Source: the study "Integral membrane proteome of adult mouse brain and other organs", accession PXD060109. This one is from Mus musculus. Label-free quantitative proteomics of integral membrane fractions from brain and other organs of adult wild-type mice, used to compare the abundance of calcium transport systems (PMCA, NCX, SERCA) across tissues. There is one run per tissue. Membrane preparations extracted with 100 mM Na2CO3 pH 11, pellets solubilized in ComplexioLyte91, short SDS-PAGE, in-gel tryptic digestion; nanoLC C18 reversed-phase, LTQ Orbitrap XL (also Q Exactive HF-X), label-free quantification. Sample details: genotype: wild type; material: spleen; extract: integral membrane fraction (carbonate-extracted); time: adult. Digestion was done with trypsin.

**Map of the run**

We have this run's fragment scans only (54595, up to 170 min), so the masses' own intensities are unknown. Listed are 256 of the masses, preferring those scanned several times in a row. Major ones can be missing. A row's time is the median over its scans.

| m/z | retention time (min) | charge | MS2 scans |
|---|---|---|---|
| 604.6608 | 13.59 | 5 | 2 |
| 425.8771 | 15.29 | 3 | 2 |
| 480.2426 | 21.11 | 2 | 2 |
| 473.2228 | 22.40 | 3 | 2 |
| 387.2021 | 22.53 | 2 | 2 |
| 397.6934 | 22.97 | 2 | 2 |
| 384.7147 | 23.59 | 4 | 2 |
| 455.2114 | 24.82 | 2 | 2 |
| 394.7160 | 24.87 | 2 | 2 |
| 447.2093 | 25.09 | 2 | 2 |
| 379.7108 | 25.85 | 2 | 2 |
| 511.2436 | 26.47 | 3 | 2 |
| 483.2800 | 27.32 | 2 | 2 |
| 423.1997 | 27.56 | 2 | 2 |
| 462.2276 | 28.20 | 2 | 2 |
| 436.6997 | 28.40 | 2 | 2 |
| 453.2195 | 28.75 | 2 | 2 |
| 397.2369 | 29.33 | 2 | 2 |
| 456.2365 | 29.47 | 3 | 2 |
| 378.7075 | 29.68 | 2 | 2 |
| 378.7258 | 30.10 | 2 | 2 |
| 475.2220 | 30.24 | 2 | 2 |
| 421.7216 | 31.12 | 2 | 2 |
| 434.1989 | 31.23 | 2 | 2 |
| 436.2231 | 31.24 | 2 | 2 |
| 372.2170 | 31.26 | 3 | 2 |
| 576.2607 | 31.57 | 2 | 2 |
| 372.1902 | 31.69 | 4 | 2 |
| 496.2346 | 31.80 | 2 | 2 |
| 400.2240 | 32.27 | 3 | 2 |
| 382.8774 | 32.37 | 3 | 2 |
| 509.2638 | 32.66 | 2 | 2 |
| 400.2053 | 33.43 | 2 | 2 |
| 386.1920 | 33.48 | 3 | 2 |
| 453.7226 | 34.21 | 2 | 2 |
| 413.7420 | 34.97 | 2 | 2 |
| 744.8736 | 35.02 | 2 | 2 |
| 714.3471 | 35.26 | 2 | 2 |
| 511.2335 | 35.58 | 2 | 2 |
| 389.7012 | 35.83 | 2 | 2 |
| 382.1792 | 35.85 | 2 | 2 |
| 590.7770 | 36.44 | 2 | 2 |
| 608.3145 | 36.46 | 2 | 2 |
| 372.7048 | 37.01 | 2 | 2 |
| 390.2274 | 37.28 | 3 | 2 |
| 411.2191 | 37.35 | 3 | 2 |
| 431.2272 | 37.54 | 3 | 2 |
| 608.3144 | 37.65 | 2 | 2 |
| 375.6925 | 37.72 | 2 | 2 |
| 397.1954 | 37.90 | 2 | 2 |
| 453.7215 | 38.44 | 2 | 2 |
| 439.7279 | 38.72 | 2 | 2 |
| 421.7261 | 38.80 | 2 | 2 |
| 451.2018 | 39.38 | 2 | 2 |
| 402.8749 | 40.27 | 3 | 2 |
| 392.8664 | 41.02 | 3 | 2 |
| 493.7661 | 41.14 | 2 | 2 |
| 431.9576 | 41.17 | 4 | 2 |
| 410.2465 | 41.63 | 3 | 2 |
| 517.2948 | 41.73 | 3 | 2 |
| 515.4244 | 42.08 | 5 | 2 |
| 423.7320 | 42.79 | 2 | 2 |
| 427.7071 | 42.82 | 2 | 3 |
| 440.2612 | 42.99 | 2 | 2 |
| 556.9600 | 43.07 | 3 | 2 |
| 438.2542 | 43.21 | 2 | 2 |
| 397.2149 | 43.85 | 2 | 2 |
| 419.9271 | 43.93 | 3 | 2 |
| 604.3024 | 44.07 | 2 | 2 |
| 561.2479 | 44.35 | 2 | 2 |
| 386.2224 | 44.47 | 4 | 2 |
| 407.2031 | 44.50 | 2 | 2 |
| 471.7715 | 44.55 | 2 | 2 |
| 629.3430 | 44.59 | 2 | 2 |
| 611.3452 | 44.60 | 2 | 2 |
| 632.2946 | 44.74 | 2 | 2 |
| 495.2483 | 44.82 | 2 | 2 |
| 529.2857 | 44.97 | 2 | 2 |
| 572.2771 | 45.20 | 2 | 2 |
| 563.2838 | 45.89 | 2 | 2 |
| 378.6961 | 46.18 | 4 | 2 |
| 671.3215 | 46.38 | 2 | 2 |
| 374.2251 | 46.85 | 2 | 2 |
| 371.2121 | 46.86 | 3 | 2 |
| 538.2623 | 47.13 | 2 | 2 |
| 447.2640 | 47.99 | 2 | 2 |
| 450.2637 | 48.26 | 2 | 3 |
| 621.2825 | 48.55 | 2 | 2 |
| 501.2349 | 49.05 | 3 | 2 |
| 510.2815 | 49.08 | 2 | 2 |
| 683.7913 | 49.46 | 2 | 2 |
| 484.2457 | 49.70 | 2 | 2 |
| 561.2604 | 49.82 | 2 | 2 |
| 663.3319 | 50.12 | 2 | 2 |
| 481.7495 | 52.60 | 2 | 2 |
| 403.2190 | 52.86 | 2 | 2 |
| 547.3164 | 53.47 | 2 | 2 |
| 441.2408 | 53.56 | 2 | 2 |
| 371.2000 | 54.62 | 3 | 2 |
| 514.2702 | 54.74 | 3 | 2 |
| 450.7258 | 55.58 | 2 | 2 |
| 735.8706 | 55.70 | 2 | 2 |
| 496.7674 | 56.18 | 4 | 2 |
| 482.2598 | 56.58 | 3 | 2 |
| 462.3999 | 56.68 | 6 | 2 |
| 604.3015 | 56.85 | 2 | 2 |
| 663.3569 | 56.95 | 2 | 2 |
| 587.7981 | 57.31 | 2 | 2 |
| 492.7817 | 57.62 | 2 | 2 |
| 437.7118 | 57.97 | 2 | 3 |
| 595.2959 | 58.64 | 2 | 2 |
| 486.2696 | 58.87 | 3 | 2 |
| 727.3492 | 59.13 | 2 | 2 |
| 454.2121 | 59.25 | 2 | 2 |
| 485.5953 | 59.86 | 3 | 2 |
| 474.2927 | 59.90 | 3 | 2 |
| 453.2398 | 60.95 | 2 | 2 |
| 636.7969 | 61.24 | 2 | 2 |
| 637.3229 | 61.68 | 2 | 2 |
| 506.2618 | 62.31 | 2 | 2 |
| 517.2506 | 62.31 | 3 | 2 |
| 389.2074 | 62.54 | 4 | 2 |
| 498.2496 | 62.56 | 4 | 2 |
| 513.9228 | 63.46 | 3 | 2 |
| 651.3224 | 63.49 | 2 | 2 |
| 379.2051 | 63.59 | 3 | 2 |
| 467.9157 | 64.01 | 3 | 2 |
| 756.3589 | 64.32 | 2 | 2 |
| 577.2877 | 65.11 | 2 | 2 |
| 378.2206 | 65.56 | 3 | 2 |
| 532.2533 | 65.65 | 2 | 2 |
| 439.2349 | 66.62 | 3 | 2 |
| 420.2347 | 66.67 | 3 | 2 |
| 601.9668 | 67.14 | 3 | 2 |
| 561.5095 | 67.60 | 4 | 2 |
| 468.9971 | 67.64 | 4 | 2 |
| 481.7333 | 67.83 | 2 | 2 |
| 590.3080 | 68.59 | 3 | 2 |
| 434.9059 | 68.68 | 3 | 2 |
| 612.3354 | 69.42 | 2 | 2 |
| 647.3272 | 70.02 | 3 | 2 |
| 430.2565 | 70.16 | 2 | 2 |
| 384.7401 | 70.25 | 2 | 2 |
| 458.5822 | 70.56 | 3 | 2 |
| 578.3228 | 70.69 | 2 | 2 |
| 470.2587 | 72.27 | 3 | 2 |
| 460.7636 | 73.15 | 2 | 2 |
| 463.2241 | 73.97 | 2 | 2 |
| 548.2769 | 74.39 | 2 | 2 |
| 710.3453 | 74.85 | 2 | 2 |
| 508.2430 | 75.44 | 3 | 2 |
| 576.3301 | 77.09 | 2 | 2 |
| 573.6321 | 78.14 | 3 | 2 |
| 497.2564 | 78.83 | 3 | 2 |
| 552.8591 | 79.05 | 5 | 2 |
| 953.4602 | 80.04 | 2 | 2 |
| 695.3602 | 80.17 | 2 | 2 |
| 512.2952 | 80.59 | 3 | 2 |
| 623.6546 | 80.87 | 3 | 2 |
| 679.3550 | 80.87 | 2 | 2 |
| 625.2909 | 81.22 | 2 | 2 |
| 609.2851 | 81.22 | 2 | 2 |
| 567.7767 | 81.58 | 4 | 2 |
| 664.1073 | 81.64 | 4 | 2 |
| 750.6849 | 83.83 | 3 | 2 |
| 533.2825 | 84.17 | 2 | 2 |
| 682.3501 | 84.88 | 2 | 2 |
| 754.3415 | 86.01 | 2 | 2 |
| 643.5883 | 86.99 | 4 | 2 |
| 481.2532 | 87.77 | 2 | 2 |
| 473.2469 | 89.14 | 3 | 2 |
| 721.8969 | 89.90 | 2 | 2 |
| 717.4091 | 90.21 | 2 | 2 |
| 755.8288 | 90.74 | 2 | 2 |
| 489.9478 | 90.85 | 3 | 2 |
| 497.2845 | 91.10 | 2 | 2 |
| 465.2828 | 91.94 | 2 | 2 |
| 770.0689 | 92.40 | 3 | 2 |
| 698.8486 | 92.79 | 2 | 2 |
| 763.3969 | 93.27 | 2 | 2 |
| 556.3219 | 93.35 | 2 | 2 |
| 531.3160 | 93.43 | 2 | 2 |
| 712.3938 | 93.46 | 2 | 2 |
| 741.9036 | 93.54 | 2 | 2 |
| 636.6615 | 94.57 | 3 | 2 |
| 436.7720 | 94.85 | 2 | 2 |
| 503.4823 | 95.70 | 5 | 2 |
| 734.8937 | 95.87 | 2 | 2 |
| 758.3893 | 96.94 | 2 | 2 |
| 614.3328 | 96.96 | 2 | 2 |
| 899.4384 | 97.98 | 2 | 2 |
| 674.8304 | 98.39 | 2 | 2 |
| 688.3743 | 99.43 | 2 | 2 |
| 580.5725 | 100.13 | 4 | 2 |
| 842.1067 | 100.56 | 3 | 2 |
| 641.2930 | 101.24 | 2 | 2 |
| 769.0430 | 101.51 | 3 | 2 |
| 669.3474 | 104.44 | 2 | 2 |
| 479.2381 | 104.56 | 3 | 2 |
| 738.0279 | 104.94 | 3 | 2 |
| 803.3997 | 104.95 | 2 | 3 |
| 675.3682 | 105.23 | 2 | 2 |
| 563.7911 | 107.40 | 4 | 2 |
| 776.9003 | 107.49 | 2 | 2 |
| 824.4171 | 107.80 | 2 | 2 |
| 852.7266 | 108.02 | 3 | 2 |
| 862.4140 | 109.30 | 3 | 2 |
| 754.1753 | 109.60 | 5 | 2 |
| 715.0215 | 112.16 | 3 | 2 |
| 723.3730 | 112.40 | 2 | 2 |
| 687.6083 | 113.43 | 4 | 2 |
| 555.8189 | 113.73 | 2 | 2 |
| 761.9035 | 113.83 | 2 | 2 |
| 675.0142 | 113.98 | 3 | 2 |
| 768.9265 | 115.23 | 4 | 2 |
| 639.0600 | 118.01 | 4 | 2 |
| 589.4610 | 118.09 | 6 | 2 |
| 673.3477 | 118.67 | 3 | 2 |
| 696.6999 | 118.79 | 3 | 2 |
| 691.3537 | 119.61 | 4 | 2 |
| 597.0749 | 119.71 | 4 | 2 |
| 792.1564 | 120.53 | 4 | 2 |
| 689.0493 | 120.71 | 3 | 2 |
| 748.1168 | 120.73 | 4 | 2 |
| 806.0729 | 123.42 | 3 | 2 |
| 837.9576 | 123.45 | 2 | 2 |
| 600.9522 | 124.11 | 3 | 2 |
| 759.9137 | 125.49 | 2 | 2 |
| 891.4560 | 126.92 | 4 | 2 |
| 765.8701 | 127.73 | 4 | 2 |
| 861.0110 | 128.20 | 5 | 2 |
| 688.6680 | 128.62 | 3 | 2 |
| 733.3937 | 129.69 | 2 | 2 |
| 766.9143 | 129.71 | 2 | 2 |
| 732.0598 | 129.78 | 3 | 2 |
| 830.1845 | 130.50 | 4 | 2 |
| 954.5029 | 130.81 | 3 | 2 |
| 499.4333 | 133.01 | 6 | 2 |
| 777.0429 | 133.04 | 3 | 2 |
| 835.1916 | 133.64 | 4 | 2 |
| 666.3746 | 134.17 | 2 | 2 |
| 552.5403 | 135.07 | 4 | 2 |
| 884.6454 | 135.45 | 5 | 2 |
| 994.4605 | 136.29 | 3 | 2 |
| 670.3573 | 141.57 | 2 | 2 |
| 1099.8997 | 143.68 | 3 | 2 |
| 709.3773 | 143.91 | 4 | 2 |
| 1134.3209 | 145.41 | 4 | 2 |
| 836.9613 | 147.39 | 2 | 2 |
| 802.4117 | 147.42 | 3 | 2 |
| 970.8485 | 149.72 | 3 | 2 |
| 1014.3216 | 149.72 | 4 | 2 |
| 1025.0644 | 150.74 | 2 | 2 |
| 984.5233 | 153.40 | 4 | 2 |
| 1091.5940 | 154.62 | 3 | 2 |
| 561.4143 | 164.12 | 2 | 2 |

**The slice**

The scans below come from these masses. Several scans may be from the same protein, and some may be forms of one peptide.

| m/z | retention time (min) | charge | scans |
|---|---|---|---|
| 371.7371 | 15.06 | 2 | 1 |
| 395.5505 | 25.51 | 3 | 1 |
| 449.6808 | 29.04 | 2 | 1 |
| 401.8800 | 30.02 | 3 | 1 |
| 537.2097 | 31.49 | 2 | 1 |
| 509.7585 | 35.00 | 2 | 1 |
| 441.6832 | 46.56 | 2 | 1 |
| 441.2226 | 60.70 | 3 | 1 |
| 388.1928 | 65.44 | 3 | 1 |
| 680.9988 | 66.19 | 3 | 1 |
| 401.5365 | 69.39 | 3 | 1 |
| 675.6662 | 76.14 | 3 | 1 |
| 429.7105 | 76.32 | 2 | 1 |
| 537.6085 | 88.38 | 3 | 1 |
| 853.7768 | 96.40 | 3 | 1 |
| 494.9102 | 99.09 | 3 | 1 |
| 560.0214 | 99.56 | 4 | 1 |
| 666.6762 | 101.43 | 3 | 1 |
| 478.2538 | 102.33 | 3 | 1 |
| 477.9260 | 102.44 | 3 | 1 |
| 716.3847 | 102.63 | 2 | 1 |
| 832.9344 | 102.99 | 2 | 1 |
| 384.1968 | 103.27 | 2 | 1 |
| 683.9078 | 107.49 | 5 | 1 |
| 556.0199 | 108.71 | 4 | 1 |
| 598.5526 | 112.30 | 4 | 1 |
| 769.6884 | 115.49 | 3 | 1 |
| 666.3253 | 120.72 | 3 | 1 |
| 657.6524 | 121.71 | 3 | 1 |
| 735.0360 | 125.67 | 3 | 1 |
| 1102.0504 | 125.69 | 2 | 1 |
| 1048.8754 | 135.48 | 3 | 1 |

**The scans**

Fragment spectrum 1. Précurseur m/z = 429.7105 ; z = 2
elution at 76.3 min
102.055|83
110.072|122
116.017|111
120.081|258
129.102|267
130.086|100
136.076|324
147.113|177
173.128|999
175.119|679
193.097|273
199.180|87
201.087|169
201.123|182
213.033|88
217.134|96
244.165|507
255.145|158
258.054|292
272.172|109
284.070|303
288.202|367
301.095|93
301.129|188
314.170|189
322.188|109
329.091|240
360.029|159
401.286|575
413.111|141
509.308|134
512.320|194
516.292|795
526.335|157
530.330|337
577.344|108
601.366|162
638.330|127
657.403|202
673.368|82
Leading candidate: C(cam)N(-nh3)AELLR (0.90)
Fragment assignments:
102.055: imm(E)
175.119: y1
258.054: b2
288.202: y2
301.095: a3
314.170: internal AEL
329.091: b3
401.286: y3
512.320: y4-H2O
530.330: y4
601.366: y5

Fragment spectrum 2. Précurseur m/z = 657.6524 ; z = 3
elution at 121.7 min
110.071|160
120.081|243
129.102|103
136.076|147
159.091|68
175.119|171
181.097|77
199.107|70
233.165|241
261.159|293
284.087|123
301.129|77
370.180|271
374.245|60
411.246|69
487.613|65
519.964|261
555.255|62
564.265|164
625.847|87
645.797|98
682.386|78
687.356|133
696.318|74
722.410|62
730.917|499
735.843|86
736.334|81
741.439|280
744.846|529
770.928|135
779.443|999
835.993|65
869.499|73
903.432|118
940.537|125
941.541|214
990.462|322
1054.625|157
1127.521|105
Leading candidate: C(pyrocam)LLIPTYHSTDFEVHR (0.70)
Fragment assignments:
110.071: imm(H)
120.081: imm(F)
136.076: imm(Y)
175.119: y1
181.097: internal PT-H2O
199.107: internal PT
301.129: internal YH
370.180: b3
411.246: y3
555.255: y9-H2O++
564.265: y9++
645.797: y10++
687.356: y5
696.318: y11++
735.843: y12-H2O++
736.334: y12-NH3++
744.846: y12++
903.432: y7
990.462: y8
1127.521: y9

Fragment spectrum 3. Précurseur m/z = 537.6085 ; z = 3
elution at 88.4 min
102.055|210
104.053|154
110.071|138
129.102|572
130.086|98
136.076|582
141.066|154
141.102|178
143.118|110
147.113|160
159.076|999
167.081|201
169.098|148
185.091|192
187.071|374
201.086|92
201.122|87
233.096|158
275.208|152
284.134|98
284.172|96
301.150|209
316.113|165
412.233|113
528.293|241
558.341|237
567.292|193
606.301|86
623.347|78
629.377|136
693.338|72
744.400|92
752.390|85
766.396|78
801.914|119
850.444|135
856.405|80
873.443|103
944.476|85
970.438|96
Leading candidate: KGYWASYNIPFHK (0.99)
Fragment assignments:
110.071: imm(H)
129.102: y1-H2O
130.086: y1-NH3
136.076: imm(Y)
147.113: y1
169.098: b2-NH3
284.172: y2
528.293: y4
606.301: b5
693.338: b6
856.405: b7
970.438: b8
Looks chimeric with: DAEMPATEKDLAEDAPWKK, charge 4, m/z 537.01; its peaks: b2 187.071, y2 275.208, b3 316.113, y4 558.341, y5 629.377, y6 744.400, y7 873.443

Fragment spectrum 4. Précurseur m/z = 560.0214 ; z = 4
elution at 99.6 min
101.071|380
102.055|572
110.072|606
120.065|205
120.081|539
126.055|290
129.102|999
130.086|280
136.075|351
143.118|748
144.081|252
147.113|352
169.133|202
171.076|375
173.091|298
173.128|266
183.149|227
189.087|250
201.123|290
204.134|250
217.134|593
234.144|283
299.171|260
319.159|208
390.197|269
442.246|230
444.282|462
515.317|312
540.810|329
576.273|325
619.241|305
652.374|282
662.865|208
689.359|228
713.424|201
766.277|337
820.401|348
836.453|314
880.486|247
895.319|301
Leading candidate: ESPAHDM(ox)EPFSIDLHAPLSK (0.90)
Fragment assignments:
102.055: a1
110.072: imm(H)
120.081: imm(F)
129.102: y1-H2O
130.086: y1-NH3
147.113: y1
173.128: internal SI-CO
189.087: a2
201.123: internal SI
234.144: y2
442.246: y12+++
444.282: y4
515.317: y5
540.810: y10++
619.241: b6-H2O
652.374: y6
662.865: y12++
766.277: b7-H2O
880.486: y8
895.319: b8-H2O

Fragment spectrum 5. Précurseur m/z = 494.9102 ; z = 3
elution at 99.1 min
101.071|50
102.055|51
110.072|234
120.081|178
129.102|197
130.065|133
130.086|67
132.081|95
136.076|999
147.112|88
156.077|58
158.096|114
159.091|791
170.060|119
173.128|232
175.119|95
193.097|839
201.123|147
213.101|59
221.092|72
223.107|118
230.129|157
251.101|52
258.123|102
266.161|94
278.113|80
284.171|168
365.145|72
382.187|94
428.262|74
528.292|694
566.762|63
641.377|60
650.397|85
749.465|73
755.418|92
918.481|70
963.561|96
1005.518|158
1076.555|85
Compared with scan 3, this peptide measures about 128.09 Da lighter. Shared peaks include that scan's y1, y2 and y4.
Leading candidate: GYWASYNIPFHK (0.99)
Fragment assignments:
110.072: imm(H)
120.081: imm(F)
129.102: y1-H2O
130.086: y1-NH3
136.076: imm(Y)
147.112: y1
159.091: imm(W)
193.097: a2
221.092: b2
223.107: internal SY-CO
230.129: internal WA-CO
251.101: internal SY
258.123: internal WA
266.161: y2-H2O
278.113: internal YN
284.171: y2
365.145: internal SYN
382.187: internal PFH
528.292: y4
641.377: y5
755.418: y6
918.481: y7
1005.518: y8
1076.555: y9

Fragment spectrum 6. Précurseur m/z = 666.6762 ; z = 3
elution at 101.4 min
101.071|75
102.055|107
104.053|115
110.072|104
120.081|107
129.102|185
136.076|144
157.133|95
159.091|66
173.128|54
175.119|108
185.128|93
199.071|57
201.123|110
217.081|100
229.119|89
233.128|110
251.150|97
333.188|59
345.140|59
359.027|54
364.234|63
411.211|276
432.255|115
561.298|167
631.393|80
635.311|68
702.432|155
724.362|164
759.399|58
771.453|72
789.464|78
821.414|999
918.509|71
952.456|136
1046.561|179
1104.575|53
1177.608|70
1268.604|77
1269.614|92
Leading candidate: LHIGPLASEQMPYEVASR (0.99)
Fragment assignments:
101.071: imm(Q)
102.055: imm(E)
104.053: imm(M)
110.072: imm(H)
136.076: imm(Y)
157.133: internal LA-CO
175.119: y1
185.128: internal LA
199.071: internal SE-H2O
201.123: internal EV-CO
217.081: internal SE
229.119: internal EV
251.150: b2
333.188: y3
345.140: internal SEQ
364.234: b3
411.211: y7++
432.255: y4
561.298: y5
631.393: b6
702.432: b7
724.362: y6
771.453: b8-H2O
789.464: b8
821.414: y7
918.509: b9
952.456: y8
1046.561: b10
1177.608: b11

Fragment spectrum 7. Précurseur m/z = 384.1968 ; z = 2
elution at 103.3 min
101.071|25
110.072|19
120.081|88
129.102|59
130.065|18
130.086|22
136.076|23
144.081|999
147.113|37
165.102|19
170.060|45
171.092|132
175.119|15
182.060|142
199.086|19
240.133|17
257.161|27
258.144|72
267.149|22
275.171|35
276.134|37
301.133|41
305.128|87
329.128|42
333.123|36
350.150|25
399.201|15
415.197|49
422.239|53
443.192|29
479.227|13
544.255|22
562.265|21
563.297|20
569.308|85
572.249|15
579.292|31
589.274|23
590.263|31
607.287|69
Leading candidate: GFGAM(ox)LR (0.30)
Fragment assignments:
120.081: imm(F)
175.119: y1
563.297: y5

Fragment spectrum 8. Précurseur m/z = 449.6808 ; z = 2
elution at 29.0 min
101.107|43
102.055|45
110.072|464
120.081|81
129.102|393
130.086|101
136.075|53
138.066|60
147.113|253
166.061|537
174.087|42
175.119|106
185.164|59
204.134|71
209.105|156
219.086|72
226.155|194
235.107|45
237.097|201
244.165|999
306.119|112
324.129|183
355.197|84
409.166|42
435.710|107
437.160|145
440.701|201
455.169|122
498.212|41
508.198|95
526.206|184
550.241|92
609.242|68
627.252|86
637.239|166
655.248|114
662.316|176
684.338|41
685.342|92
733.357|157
Leading candidate: NSM(ox)C(cam)WGK (0.90)
Fragment assignments:
101.107: imm(K)
129.102: y1-H2O
130.086: y1-NH3
147.113: y1
174.087: a2
204.134: y2
550.241: y4

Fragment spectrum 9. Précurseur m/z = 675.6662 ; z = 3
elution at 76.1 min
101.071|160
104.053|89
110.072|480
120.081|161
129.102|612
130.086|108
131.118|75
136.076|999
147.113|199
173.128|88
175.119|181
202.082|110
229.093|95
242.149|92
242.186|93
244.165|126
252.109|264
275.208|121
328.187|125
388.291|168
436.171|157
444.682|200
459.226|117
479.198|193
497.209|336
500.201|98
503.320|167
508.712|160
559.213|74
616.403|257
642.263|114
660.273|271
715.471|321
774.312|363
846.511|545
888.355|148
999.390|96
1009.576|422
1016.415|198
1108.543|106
Leading candidate: HNSGTYNNQYMVLDLKK (0.99)
Fragment assignments:
101.071: imm(Q)
104.053: imm(M)
110.072: imm(H)
129.102: y1-H2O
130.086: y1-NH3
136.076: imm(Y)
147.113: y1
202.082: internal NS
229.093: internal NN
242.186: internal LK
252.109: b2
275.208: y2
328.187: internal VLD
388.291: y3
436.171: b8-NH3++
444.682: b8++
459.226: internal MVLD
479.198: b5-H2O
497.209: b5
500.201: b9-NH3++
503.320: y4
508.712: b9++
616.403: y5
642.263: b6-H2O
660.273: b6
715.471: y6
774.312: b7
846.511: y7
888.355: b8
999.390: b9-NH3
1009.576: y8
1016.415: b9

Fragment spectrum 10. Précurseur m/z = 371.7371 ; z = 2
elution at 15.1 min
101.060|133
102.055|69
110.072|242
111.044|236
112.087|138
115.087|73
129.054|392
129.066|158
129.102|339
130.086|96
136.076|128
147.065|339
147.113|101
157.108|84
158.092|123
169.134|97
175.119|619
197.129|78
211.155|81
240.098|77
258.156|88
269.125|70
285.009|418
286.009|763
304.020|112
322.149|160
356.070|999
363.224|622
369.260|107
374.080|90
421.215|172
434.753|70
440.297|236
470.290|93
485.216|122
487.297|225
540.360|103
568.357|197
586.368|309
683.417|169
Leading candidate: RVLAAGR (0.99)
Fragment assignments:
112.087: imm(R-NH3)
157.108: y1-H2O
158.092: y1-NH3
175.119: y1
363.224: precursor-NH3++
369.260: b3
440.297: b4
487.297: y5
540.360: a6
568.357: b6
586.368: y6

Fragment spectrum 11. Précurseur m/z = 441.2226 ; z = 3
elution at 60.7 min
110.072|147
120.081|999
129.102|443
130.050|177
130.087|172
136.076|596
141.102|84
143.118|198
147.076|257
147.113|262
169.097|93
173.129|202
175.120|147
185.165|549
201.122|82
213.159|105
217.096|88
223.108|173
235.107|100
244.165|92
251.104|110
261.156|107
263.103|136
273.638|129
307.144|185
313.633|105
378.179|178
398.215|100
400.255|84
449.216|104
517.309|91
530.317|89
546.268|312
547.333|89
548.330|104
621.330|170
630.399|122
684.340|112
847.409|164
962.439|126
Leading candidate: VIFDYNTAHNK (0.99)
Fragment assignments:
110.072: imm(H)
120.081: imm(F)
129.102: y1-H2O
130.087: y1-NH3
136.076: imm(Y)
147.113: y1
185.165: a2
213.159: b2
235.107: internal FD-CO
261.156: y2
263.103: internal FD
398.215: y3
684.340: y6
847.409: y7
962.439: y8
Looks chimeric with: KATVFLNPAAC(cam)K, charge 3, m/z 440.58; its peaks: y2 307.144, y3 378.179, b4 400.255, y4 449.216, y5 546.268

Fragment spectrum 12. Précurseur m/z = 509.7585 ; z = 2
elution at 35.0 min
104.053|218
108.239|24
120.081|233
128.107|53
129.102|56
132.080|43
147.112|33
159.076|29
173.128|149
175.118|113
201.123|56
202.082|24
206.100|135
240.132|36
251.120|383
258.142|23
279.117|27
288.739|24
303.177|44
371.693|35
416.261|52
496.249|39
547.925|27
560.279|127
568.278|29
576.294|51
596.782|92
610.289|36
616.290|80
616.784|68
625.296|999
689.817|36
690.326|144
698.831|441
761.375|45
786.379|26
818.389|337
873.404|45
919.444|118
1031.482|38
Leading candidate: VTGANC(cam)LQR (0.99)
Fragment assignments:
173.128: a2
175.118: y1
201.123: b2
240.132: b3-H2O
258.142: b3
303.177: y2
416.261: y3
576.294: y4
690.326: y5
761.375: y6
818.389: y7
919.444: y8

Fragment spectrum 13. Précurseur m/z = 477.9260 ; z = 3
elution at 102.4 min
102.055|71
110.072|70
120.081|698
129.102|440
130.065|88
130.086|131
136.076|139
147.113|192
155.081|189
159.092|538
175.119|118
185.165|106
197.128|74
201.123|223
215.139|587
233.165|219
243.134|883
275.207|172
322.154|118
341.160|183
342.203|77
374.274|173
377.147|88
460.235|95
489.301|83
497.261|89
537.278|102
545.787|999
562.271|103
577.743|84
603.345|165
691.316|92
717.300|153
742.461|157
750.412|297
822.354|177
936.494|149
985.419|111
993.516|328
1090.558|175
Leading candidate: IEVPGWFNDVKK (0.99)
Fragment assignments:
102.055: imm(E)
120.081: imm(F)
129.102: y1-H2O
130.086: y1-NH3
147.113: y1
155.081: internal PG
159.092: imm(W)
197.128: internal VP
215.139: a2
243.134: b2
275.207: y2
341.160: internal PGW
342.203: b3
374.274: y3
377.147: internal FND
460.235: y7-NH3++
489.301: y4
497.261: y8++
537.278: y9-NH3++
545.787: y9++
603.345: y5
717.300: internal PGWFND
750.412: y6
936.494: y7
993.516: y8
1090.558: y9

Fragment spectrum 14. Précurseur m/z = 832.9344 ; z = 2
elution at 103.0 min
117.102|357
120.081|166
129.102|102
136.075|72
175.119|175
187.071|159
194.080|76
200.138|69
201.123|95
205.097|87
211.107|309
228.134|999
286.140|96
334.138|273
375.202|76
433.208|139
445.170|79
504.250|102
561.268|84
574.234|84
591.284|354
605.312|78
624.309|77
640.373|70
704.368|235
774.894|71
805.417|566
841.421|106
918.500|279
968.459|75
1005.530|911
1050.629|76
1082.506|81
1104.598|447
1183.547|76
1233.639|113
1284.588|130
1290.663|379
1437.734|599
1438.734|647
Leading candidate: VQFGEVSLTISNTNR (0.99)
Fragment assignments:
120.081: imm(F)
175.119: y1
187.071: internal GE
200.138: a2
201.123: internal SL
205.097: internal FG
211.107: b2-NH3
228.134: b2
286.140: internal GEV
334.138: internal FGE
375.202: b3
433.208: internal FGEV
504.250: y4
561.268: b5
591.284: y5
704.368: y6
805.417: y7
918.500: y8
1005.530: y9
1104.598: y10
1233.639: y11
1290.663: y12
1437.734: y13
1438.734: y13 isotope

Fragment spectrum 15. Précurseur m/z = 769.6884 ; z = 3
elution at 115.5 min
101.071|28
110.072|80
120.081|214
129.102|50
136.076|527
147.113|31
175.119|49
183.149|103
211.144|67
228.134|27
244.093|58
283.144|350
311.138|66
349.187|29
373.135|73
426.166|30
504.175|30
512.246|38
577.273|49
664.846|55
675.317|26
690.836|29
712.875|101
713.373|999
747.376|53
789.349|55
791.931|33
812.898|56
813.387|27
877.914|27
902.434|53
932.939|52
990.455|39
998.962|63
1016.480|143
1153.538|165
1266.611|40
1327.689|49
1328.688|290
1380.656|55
Leading candidate: YFDQEMLNIHNLNYYSSR (0.99)
Fragment assignments:
101.071: imm(Q)
110.072: imm(H)
120.081: imm(F)
136.076: imm(Y)
175.119: y1
228.134: internal LN
244.093: internal DQ
283.144: a2
311.138: b2
373.135: internal DQE
426.166: b3
504.175: internal DQEM
512.246: y4
577.273: y9++
690.836: y11++
747.376: y12++
789.349: y6
812.898: y13++
902.434: y7
932.939: y15-NH3++
990.455: y16-NH3++
998.962: y16++
1016.480: y8
1153.538: y9
1266.611: y10
1380.656: y11

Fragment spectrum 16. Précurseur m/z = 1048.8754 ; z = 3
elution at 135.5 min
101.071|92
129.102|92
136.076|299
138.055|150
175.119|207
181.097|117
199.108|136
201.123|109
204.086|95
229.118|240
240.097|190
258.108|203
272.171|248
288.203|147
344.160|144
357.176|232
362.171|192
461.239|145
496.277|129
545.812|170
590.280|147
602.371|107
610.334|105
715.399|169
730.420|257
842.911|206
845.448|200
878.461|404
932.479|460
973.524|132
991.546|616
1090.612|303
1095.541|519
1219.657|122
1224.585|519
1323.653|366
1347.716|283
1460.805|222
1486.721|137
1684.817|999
Leading candidate: SLDKGTLYIVEQIPTYVEYSDQTNVLR (0.99)
Fragment assignments:
101.071: imm(Q)
136.076: imm(Y)
175.119: y1
181.097: internal PT-H2O
199.108: internal PT
201.123: b2
229.118: internal LD
240.097: internal EQ-H2O
258.108: internal EQ
288.203: y2
344.160: internal PTY-H2O
357.176: internal VEQ
362.171: internal PTY
461.239: internal PTYV
496.277: b9++
545.812: b10++
590.280: internal PTYVE
610.334: b11++
715.399: b7
730.420: y6
842.911: y14++
845.448: y7
878.461: b8
932.479: y8
991.546: b9
1090.612: b10
1095.541: y9
1219.657: b11
1224.585: y10
1323.653: y11
1347.716: b12
1460.805: b13
1486.721: y12
1684.817: y14

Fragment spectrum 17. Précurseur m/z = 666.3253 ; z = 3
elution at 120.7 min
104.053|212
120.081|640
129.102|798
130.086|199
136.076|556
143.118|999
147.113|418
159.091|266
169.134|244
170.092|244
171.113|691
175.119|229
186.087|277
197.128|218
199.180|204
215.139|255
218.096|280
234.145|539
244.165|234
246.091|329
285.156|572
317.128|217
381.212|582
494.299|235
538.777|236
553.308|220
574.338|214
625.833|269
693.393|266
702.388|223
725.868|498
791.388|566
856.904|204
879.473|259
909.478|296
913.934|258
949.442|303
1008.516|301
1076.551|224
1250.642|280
Leading candidate: VANMMAEGGKEWAQIFSK (0.99)
Fragment assignments:
104.053: imm(M)
120.081: imm(F)
129.102: y1-H2O
130.086: y1-NH3
143.118: a2
147.113: y1
159.091: imm(W)
171.113: b2
186.087: internal AN
218.096: internal NM-CO
234.145: y2
246.091: internal NM
285.156: b3
317.128: internal ANM
381.212: y3
494.299: y4
625.833: y11++
693.393: y6
725.868: y13++
791.388: y14++
856.904: y15++
879.473: y7
913.934: y16++
949.442: y17++
1008.516: y8
1250.642: y11

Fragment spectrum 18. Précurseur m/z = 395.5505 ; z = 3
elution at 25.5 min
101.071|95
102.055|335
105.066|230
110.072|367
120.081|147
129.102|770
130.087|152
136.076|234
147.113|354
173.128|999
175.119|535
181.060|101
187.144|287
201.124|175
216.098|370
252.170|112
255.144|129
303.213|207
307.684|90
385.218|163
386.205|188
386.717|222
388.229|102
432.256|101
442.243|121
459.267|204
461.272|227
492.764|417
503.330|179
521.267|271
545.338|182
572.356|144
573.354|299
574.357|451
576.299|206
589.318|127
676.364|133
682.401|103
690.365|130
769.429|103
Leading candidate: SLTNSHLEKR (0.99)
Fragment assignments:
102.055: imm(E)
110.072: imm(H)
173.128: a2
175.119: y1
201.124: b2
303.213: y2
385.218: y6++
432.256: y3
442.243: y7++
492.764: y8++
545.338: y4
682.401: y5
769.429: y6

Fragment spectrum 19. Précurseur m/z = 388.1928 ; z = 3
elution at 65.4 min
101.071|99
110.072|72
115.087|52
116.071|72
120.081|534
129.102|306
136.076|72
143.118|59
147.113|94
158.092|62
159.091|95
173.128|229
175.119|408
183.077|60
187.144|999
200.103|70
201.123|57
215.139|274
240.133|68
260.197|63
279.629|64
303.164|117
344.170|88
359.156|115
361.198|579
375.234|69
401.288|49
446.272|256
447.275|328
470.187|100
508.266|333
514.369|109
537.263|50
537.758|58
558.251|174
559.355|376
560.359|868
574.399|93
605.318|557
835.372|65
Leading candidate: AQKDDPFWR (0.99)
Fragment assignments:
101.071: imm(Q)
120.081: imm(F)
158.092: y1-NH3
159.091: imm(W)
175.119: y1
183.077: b2-NH3
200.103: b2
279.629: b5++
303.164: y4++
344.170: y2-NH3
359.156: internal KDD
361.198: y2
508.266: y3
537.263: y8-H2O++
537.758: y8-NH3++
558.251: b5
605.318: y4
835.372: y6

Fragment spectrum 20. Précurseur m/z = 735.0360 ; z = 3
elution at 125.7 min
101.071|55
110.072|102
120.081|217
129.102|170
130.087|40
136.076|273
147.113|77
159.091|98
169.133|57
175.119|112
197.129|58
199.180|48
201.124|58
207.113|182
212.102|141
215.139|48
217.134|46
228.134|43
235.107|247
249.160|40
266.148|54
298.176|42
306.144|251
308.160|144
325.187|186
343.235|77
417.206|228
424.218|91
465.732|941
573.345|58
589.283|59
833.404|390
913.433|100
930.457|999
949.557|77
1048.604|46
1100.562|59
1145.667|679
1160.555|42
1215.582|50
Leading candidate: AYAISGPTVQDGLPPFNWNR (0.90)
Fragment assignments:
101.071: imm(Q)
120.081: imm(F)
136.076: imm(Y)
159.091: imm(W)
175.119: y1
201.124: internal IS
207.113: a2
228.134: internal VQ
235.107: b2
298.176: internal PTV
306.144: b3
417.206: y6++
465.732: y7++
589.283: y4
833.404: y6
913.433: y7-NH3
930.457: y7
1100.562: y9
1160.555: b12
1215.582: y10

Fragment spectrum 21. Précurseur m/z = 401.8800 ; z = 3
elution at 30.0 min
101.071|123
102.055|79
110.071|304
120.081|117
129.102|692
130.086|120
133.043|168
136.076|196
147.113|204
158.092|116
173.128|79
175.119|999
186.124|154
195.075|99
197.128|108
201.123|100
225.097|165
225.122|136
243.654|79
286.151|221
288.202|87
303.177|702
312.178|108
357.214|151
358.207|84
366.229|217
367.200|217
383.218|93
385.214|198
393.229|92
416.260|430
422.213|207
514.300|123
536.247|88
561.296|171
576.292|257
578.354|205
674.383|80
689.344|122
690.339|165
Against scan 12, this peptide measures about 185.12 Da heavier. Recurring here: that scan's y1, y2, y3, y4 and y5.
Leading candidate: GKVTGANC(cam)LQR (0.99)
Fragment assignments:
101.071: imm(Q)
133.043: imm(C(cam))
158.092: y1-NH3
175.119: y1
186.124: b2
286.151: y2-NH3
303.177: y2
416.260: y3
514.300: b6
576.292: y4
690.339: y5

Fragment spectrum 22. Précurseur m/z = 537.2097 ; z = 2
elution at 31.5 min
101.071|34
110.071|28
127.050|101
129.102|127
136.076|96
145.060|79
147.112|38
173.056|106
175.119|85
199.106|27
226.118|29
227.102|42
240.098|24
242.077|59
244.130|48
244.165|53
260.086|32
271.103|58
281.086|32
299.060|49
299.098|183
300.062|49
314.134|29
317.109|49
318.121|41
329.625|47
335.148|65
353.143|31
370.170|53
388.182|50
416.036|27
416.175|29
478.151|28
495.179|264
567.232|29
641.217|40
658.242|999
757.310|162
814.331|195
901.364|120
Leading candidate: GDSGVYC(cam)C(cam)R (0.99)
Fragment assignments:
136.076: imm(Y)
145.060: a2
173.056: b2
175.119: y1
226.118: internal SGV-H2O
242.077: b3-H2O
244.130: internal SGV
260.086: b3
299.098: b4-H2O
317.109: b4
318.121: y2-NH3
329.625: y4++
335.148: y2
388.182: a5
416.175: b5
478.151: y3-NH3
495.179: y3
641.217: y4-NH3
658.242: y4
757.310: y5
814.331: y6
901.364: y7

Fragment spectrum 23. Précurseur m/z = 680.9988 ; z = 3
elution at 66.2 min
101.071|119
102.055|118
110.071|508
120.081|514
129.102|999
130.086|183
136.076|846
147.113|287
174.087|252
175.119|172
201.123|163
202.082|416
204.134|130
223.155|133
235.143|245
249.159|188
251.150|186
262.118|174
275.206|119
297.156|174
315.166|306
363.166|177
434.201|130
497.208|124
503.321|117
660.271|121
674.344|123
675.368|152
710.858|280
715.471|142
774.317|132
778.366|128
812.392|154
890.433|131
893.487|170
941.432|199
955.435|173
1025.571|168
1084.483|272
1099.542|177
Against scan 9, the neutral mass is about 16.00 Da heavier. Shared peaks include that scan's b5, b6, b7, y1, y2, y4 and y6. Moved by the same mass: scan 9's y8 to 1025.571.
Leading candidate: HNSGTYNNQYM(ox)VLDLKK (0.99)
Fragment assignments:
101.071: imm(Q)
110.071: imm(H)
129.102: y1-H2O
130.086: y1-NH3
136.076: imm(Y)
147.113: y1
275.206: y2
497.208: b5
503.321: y4
660.271: b6
715.471: y6
774.317: b7
1025.571: y8

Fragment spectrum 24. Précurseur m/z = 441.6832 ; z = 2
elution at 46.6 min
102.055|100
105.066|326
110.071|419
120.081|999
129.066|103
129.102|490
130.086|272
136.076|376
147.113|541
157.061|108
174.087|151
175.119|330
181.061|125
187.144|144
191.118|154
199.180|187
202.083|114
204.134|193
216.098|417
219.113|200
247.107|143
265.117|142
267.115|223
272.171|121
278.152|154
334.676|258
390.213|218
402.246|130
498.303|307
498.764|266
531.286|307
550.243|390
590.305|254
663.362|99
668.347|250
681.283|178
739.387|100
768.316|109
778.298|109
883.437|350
Against scan 8, this peptide measures about 16.00 Da lighter. Recurring here: that scan's y1, y2 and y4.
Leading candidate: NSMC(cam)WGK (0.99)
Fragment assignments:
129.102: y1-H2O
130.086: y1-NH3
147.113: y1
174.087: a2
202.083: b2
204.134: y2
267.115: y4-NH3++
390.213: y3
550.243: y4
681.283: y5
768.316: y6
Looks chimeric with: SQLLGSAHEVQR, charge 3, m/z 442.24; its peaks: y1 175.119, b2 216.098, y3 402.246, y4 531.286, y5 668.347, y6 739.387, y8 883.437

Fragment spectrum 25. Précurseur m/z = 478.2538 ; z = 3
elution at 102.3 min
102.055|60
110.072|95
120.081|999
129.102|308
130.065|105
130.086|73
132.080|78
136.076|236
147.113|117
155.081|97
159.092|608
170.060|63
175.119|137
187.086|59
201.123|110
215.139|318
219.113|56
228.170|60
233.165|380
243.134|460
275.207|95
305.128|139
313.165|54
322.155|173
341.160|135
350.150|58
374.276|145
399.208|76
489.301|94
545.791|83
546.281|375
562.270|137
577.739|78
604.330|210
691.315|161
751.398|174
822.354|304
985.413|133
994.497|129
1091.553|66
Against scan 13, this peptide measures about 0.98 Da heavier. The peaks in common include that scan's b2, y1, y2, y3 and y4. Moved by the same mass, divided by the ion's charge: scan 13's y5 to 604.330, y6 to 751.398, y8 to 994.497, y9 to 1091.553, y9++ to 546.281.
Leading candidate: IEVPGWFN(deam)DVKK (0.99)
Fragment assignments:
102.055: imm(E)
120.081: imm(F)
129.102: y1-H2O
130.086: y1-NH3
147.113: y1
155.081: internal PG
159.092: imm(W)
215.139: a2
228.170: internal VK
243.134: b2
275.207: y2
341.160: internal PGW
374.276: y3
489.301: y4
546.281: y9++
604.330: y5
751.398: y6
994.497: y8
1091.553: y9

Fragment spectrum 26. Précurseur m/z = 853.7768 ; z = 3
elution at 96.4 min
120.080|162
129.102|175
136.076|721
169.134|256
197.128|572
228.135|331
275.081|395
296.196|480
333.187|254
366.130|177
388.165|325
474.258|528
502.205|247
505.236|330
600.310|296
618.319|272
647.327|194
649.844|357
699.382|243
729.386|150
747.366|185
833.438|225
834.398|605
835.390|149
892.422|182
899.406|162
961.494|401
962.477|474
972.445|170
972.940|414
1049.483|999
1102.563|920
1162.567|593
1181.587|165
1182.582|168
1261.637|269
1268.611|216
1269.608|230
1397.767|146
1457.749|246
Leading candidate: unidentified
Some peaks fit a peptide that may have been co-isolated: INC(cam)NIFSYDYSGYGASSGKPTEK, charge 3, m/z 853.39; its peaks: b2 228.135, b3 388.165, y4 474.258, b4 502.205, y8 833.438, y10 961.494, y12 1181.587, y13 1268.611

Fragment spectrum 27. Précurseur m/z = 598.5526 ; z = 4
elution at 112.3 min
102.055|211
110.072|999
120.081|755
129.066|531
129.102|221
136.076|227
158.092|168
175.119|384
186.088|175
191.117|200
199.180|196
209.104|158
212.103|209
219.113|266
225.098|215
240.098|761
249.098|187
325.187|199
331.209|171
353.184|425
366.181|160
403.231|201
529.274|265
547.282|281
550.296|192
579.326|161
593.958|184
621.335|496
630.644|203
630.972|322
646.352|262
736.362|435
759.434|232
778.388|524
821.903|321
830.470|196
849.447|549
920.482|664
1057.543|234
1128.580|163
Leading candidate: EQLLQHSPC(cam)VAAHALDAFVER (0.99)
Fragment assignments:
102.055: a1
110.072: imm(H)
120.081: imm(F)
158.092: y1-NH3
175.119: y1
191.117: internal AF-CO
209.104: internal AH
219.113: internal AF
225.098: internal HS
240.098: b2-H2O
353.184: y9+++
403.231: y3
529.274: y9++
550.296: y4
593.958: y16+++
621.335: y5
736.362: y6
778.388: y14++
821.903: y15++
849.447: y7
920.482: y8
1057.543: y9
1128.580: y10

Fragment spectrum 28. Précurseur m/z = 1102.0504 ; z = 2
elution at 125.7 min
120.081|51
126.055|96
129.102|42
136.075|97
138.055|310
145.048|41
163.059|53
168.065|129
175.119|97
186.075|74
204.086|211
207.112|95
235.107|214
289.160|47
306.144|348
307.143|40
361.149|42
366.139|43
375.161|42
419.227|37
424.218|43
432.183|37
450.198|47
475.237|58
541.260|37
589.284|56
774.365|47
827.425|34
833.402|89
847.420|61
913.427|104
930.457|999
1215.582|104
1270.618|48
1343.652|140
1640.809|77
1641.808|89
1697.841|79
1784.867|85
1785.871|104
Same neutral mass as scan 20, in a different charge state and at about the same time. Recurring here: scan 20's b2, b3, y1, y4, y6, y7 and y10.
Leading candidate: AYAISGPTVQDGLPPFNWNR (0.99)
Fragment assignments:
120.081: imm(F)
136.075: imm(Y)
175.119: y1
207.112: a2
235.107: b2
289.160: y2
306.144: b3
419.227: b4
475.237: y3
541.260: internal PTVQD
589.284: y4
833.402: y6
913.427: y7-NH3
930.457: y7
1215.582: y10
1343.652: y11
1640.809: y14
1641.808: y14 isotope
1697.841: y15
1784.867: y16
1785.871: y16 isotope

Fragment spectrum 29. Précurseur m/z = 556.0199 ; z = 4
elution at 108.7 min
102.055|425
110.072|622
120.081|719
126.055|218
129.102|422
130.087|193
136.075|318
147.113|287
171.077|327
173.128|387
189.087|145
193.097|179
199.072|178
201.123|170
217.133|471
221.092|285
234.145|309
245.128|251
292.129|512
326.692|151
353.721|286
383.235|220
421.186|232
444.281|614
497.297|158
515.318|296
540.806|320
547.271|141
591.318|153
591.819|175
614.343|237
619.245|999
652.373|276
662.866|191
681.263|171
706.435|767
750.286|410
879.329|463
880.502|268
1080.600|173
Against scan 4, this peptide measures about 16.01 Da lighter. Shared peaks include that scan's y1, y2, y4, y5, y6, y10++ and y12++.
Leading candidate: ESPAHDMEPFSIDLHAPLSK (0.99)
Fragment assignments:
102.055: a1
110.072: imm(H)
120.081: imm(F)
129.102: y1-H2O
130.087: y1-NH3
147.113: y1
173.128: internal SI-CO
189.087: a2
199.072: b2-H2O
201.123: internal SI
217.133: internal PF-CO
234.145: y2
245.128: internal PF
326.692: y6++
383.235: y7++
421.186: internal PAHD
444.281: y4
515.318: y5
540.806: y10++
614.343: y11++
619.245: b6-H2O
652.373: y6
662.866: y12++
681.263: internal PAHDME
750.286: b7-H2O
879.329: b8-H2O
1080.600: y10

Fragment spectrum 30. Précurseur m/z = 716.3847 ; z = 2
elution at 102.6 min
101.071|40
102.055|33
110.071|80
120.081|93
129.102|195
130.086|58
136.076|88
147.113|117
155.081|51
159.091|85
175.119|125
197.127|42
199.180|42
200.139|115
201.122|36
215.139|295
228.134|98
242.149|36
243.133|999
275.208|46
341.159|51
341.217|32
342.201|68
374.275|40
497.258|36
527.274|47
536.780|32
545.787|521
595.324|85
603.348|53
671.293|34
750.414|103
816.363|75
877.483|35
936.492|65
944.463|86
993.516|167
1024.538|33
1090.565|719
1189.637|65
Same neutral mass as scan 13, in a different charge state and at about the same time. The peaks in common include that scan's y3, y5, y6, y7, y8, y8++, y9 and y9++.
Leading candidate: IEVPGWFNDVKK (0.99)
Fragment assignments:
102.055: imm(E)
120.081: imm(F)
129.102: y1-H2O
130.086: y1-NH3
147.113: y1
155.081: internal PG
159.091: imm(W)
197.127: internal VP
215.139: a2
243.133: b2
275.208: y2
341.159: internal PGW
342.201: b3
374.275: y3
497.258: y8++
536.780: y9-H2O++
545.787: y9++
595.324: y10++
603.348: y5
750.414: y6
936.492: y7
993.516: y8
1090.565: y9
1189.637: y10

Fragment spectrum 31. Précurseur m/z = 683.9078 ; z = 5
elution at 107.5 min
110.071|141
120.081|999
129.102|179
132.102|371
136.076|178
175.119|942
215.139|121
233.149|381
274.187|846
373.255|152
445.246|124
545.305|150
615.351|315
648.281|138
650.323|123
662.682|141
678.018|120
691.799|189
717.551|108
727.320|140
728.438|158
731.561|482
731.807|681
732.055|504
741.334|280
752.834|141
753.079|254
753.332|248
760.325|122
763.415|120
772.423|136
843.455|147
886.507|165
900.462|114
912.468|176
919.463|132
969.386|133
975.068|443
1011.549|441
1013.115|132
Leading candidate: HKRPDNTEDSDSVLNDMSHGRDDEDGIFTL (0.60)
Fragment assignments:
110.071: imm(H)
120.081: imm(F)
132.102: y1
215.139: y2-H2O
233.149: y2
648.281: b11++
691.799: b12++
741.334: b13++
975.068: b26+++

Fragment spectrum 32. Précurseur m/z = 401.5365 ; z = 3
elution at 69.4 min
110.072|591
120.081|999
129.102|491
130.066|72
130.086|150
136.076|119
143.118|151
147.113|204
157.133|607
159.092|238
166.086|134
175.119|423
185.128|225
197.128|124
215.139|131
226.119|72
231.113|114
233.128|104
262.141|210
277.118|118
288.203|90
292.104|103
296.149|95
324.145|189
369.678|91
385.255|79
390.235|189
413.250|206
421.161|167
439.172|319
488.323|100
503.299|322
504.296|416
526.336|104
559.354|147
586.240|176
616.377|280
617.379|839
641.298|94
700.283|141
Leading candidate: HWDFNIKDK (0.99)
Fragment assignments:
110.072: imm(H)
120.081: imm(F)
129.102: y1-H2O
130.086: y1-NH3
147.113: y1
159.092: imm(W)
262.141: y2
296.149: a2
324.145: b2
390.235: y3
421.161: b3-H2O
439.172: b3
503.299: internal FNIK
586.240: b4
700.283: b5

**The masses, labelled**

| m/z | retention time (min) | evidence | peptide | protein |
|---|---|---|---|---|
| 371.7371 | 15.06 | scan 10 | RVLAAGR | Kcnk6 |
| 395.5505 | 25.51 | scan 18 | SLTNSHLEKR | Slc38a1 |
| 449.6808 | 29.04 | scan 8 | NSM(ox)C(cam)WGK | Timd4 |
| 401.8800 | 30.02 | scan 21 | GKVTGANC(cam)LQR | Timd4 |
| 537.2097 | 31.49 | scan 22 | GDSGVYC(cam)C(cam)R | Timd4 |
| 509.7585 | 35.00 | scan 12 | VTGANC(cam)LQR | Timd4 |
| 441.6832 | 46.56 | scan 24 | NSMC(cam)WGK | Timd4 |
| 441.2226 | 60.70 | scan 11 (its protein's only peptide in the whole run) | VIFDYNTAHNK | Trim25 (rests on one peptide) |
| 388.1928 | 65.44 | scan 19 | AQKDDPFWR | Plbd1 |
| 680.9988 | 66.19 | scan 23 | HNSGTYNNQYM(ox)VLDLKK | Plbd1 |
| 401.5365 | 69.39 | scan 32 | HWDFNIKDK | Plbd1 |
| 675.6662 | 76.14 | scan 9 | HNSGTYNNQYMVLDLKK | Plbd1 |
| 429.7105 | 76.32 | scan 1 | C(cam)N(-nh3)AELLR | Timd4 |
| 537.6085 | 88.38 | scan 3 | KGYWASYNIPFHK | Plbd1 |
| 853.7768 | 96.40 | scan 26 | no label | - |
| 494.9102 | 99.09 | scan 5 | GYWASYNIPFHK | Plbd1 |
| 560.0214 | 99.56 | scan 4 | ESPAHDM(ox)EPFSIDLHAPLSK | Tmem175 |
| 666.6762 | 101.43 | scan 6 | LHIGPLASEQMPYEVASR | Tmem106a |
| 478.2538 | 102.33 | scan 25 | IEVPGWFN(deam)DVKK | Timd4 |
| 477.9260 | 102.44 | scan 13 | IEVPGWFNDVKK | Timd4 |
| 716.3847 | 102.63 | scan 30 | IEVPGWFNDVKK | Timd4 |
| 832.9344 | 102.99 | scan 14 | VQFGEVSLTISNTNR | Timd4 |
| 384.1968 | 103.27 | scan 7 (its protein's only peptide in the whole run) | GFGAM(ox)LR (only a guess) | Pard3b, if the peptide is right (rests on one peptide) |
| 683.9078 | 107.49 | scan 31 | HKRPDNTEDSDSVLNDMSHGRDDEDGIFTL (uncertain) | Timd4, if the peptide is right |
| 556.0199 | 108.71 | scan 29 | ESPAHDMEPFSIDLHAPLSK | Tmem175 |
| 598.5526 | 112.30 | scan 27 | EQLLQHSPC(cam)VAAHALDAFVER | Kcnk6 |
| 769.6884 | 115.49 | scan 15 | YFDQEMLNIHNLNYYSSR | Alg8 |
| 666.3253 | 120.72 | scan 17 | VANMMAEGGKEWAQIFSK | Plbd1 |
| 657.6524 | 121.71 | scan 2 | C(pyrocam)LLIPTYHSTDFEVHR (uncertain) | Alg8, if the peptide is right |
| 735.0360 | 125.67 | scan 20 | AYAISGPTVQDGLPPFNWNR | Plbd1 |
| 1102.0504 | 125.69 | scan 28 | AYAISGPTVQDGLPPFNWNR | Plbd1 |
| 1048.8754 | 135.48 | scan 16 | SLDKGTLYIVEQIPTYVEYSDQTNVLR | Plbd1 |

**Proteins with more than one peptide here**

- Scans 1, 8, 12, 13, 14, 21, 22, 24, 25 and 30: 7 peptides of T-cell immunoglobulin and mucin domain-containing protein 4 (Timd4, Q6U7R4). These scans cover residues 50-56, 64-70, 90-125 and 303-313 of its 343 residues. Scan 31 may belong here too.
- Scans 3, 5, 9, 16, 17, 19, 20, 23, 28 and 32: 8 peptides of Phospholipase B-like 1 (Plbd1, Q8VCI0). These scans cover residues 153-161, 261-269, 329-363, 369-408 and 506-525 of its 550 residues.
- Scans 10 and 27: 2 peptides of Potassium channel subfamily K member 6 (Kcnk6, Q3TBV4). These scans cover residues 45-71 of its 313 residues.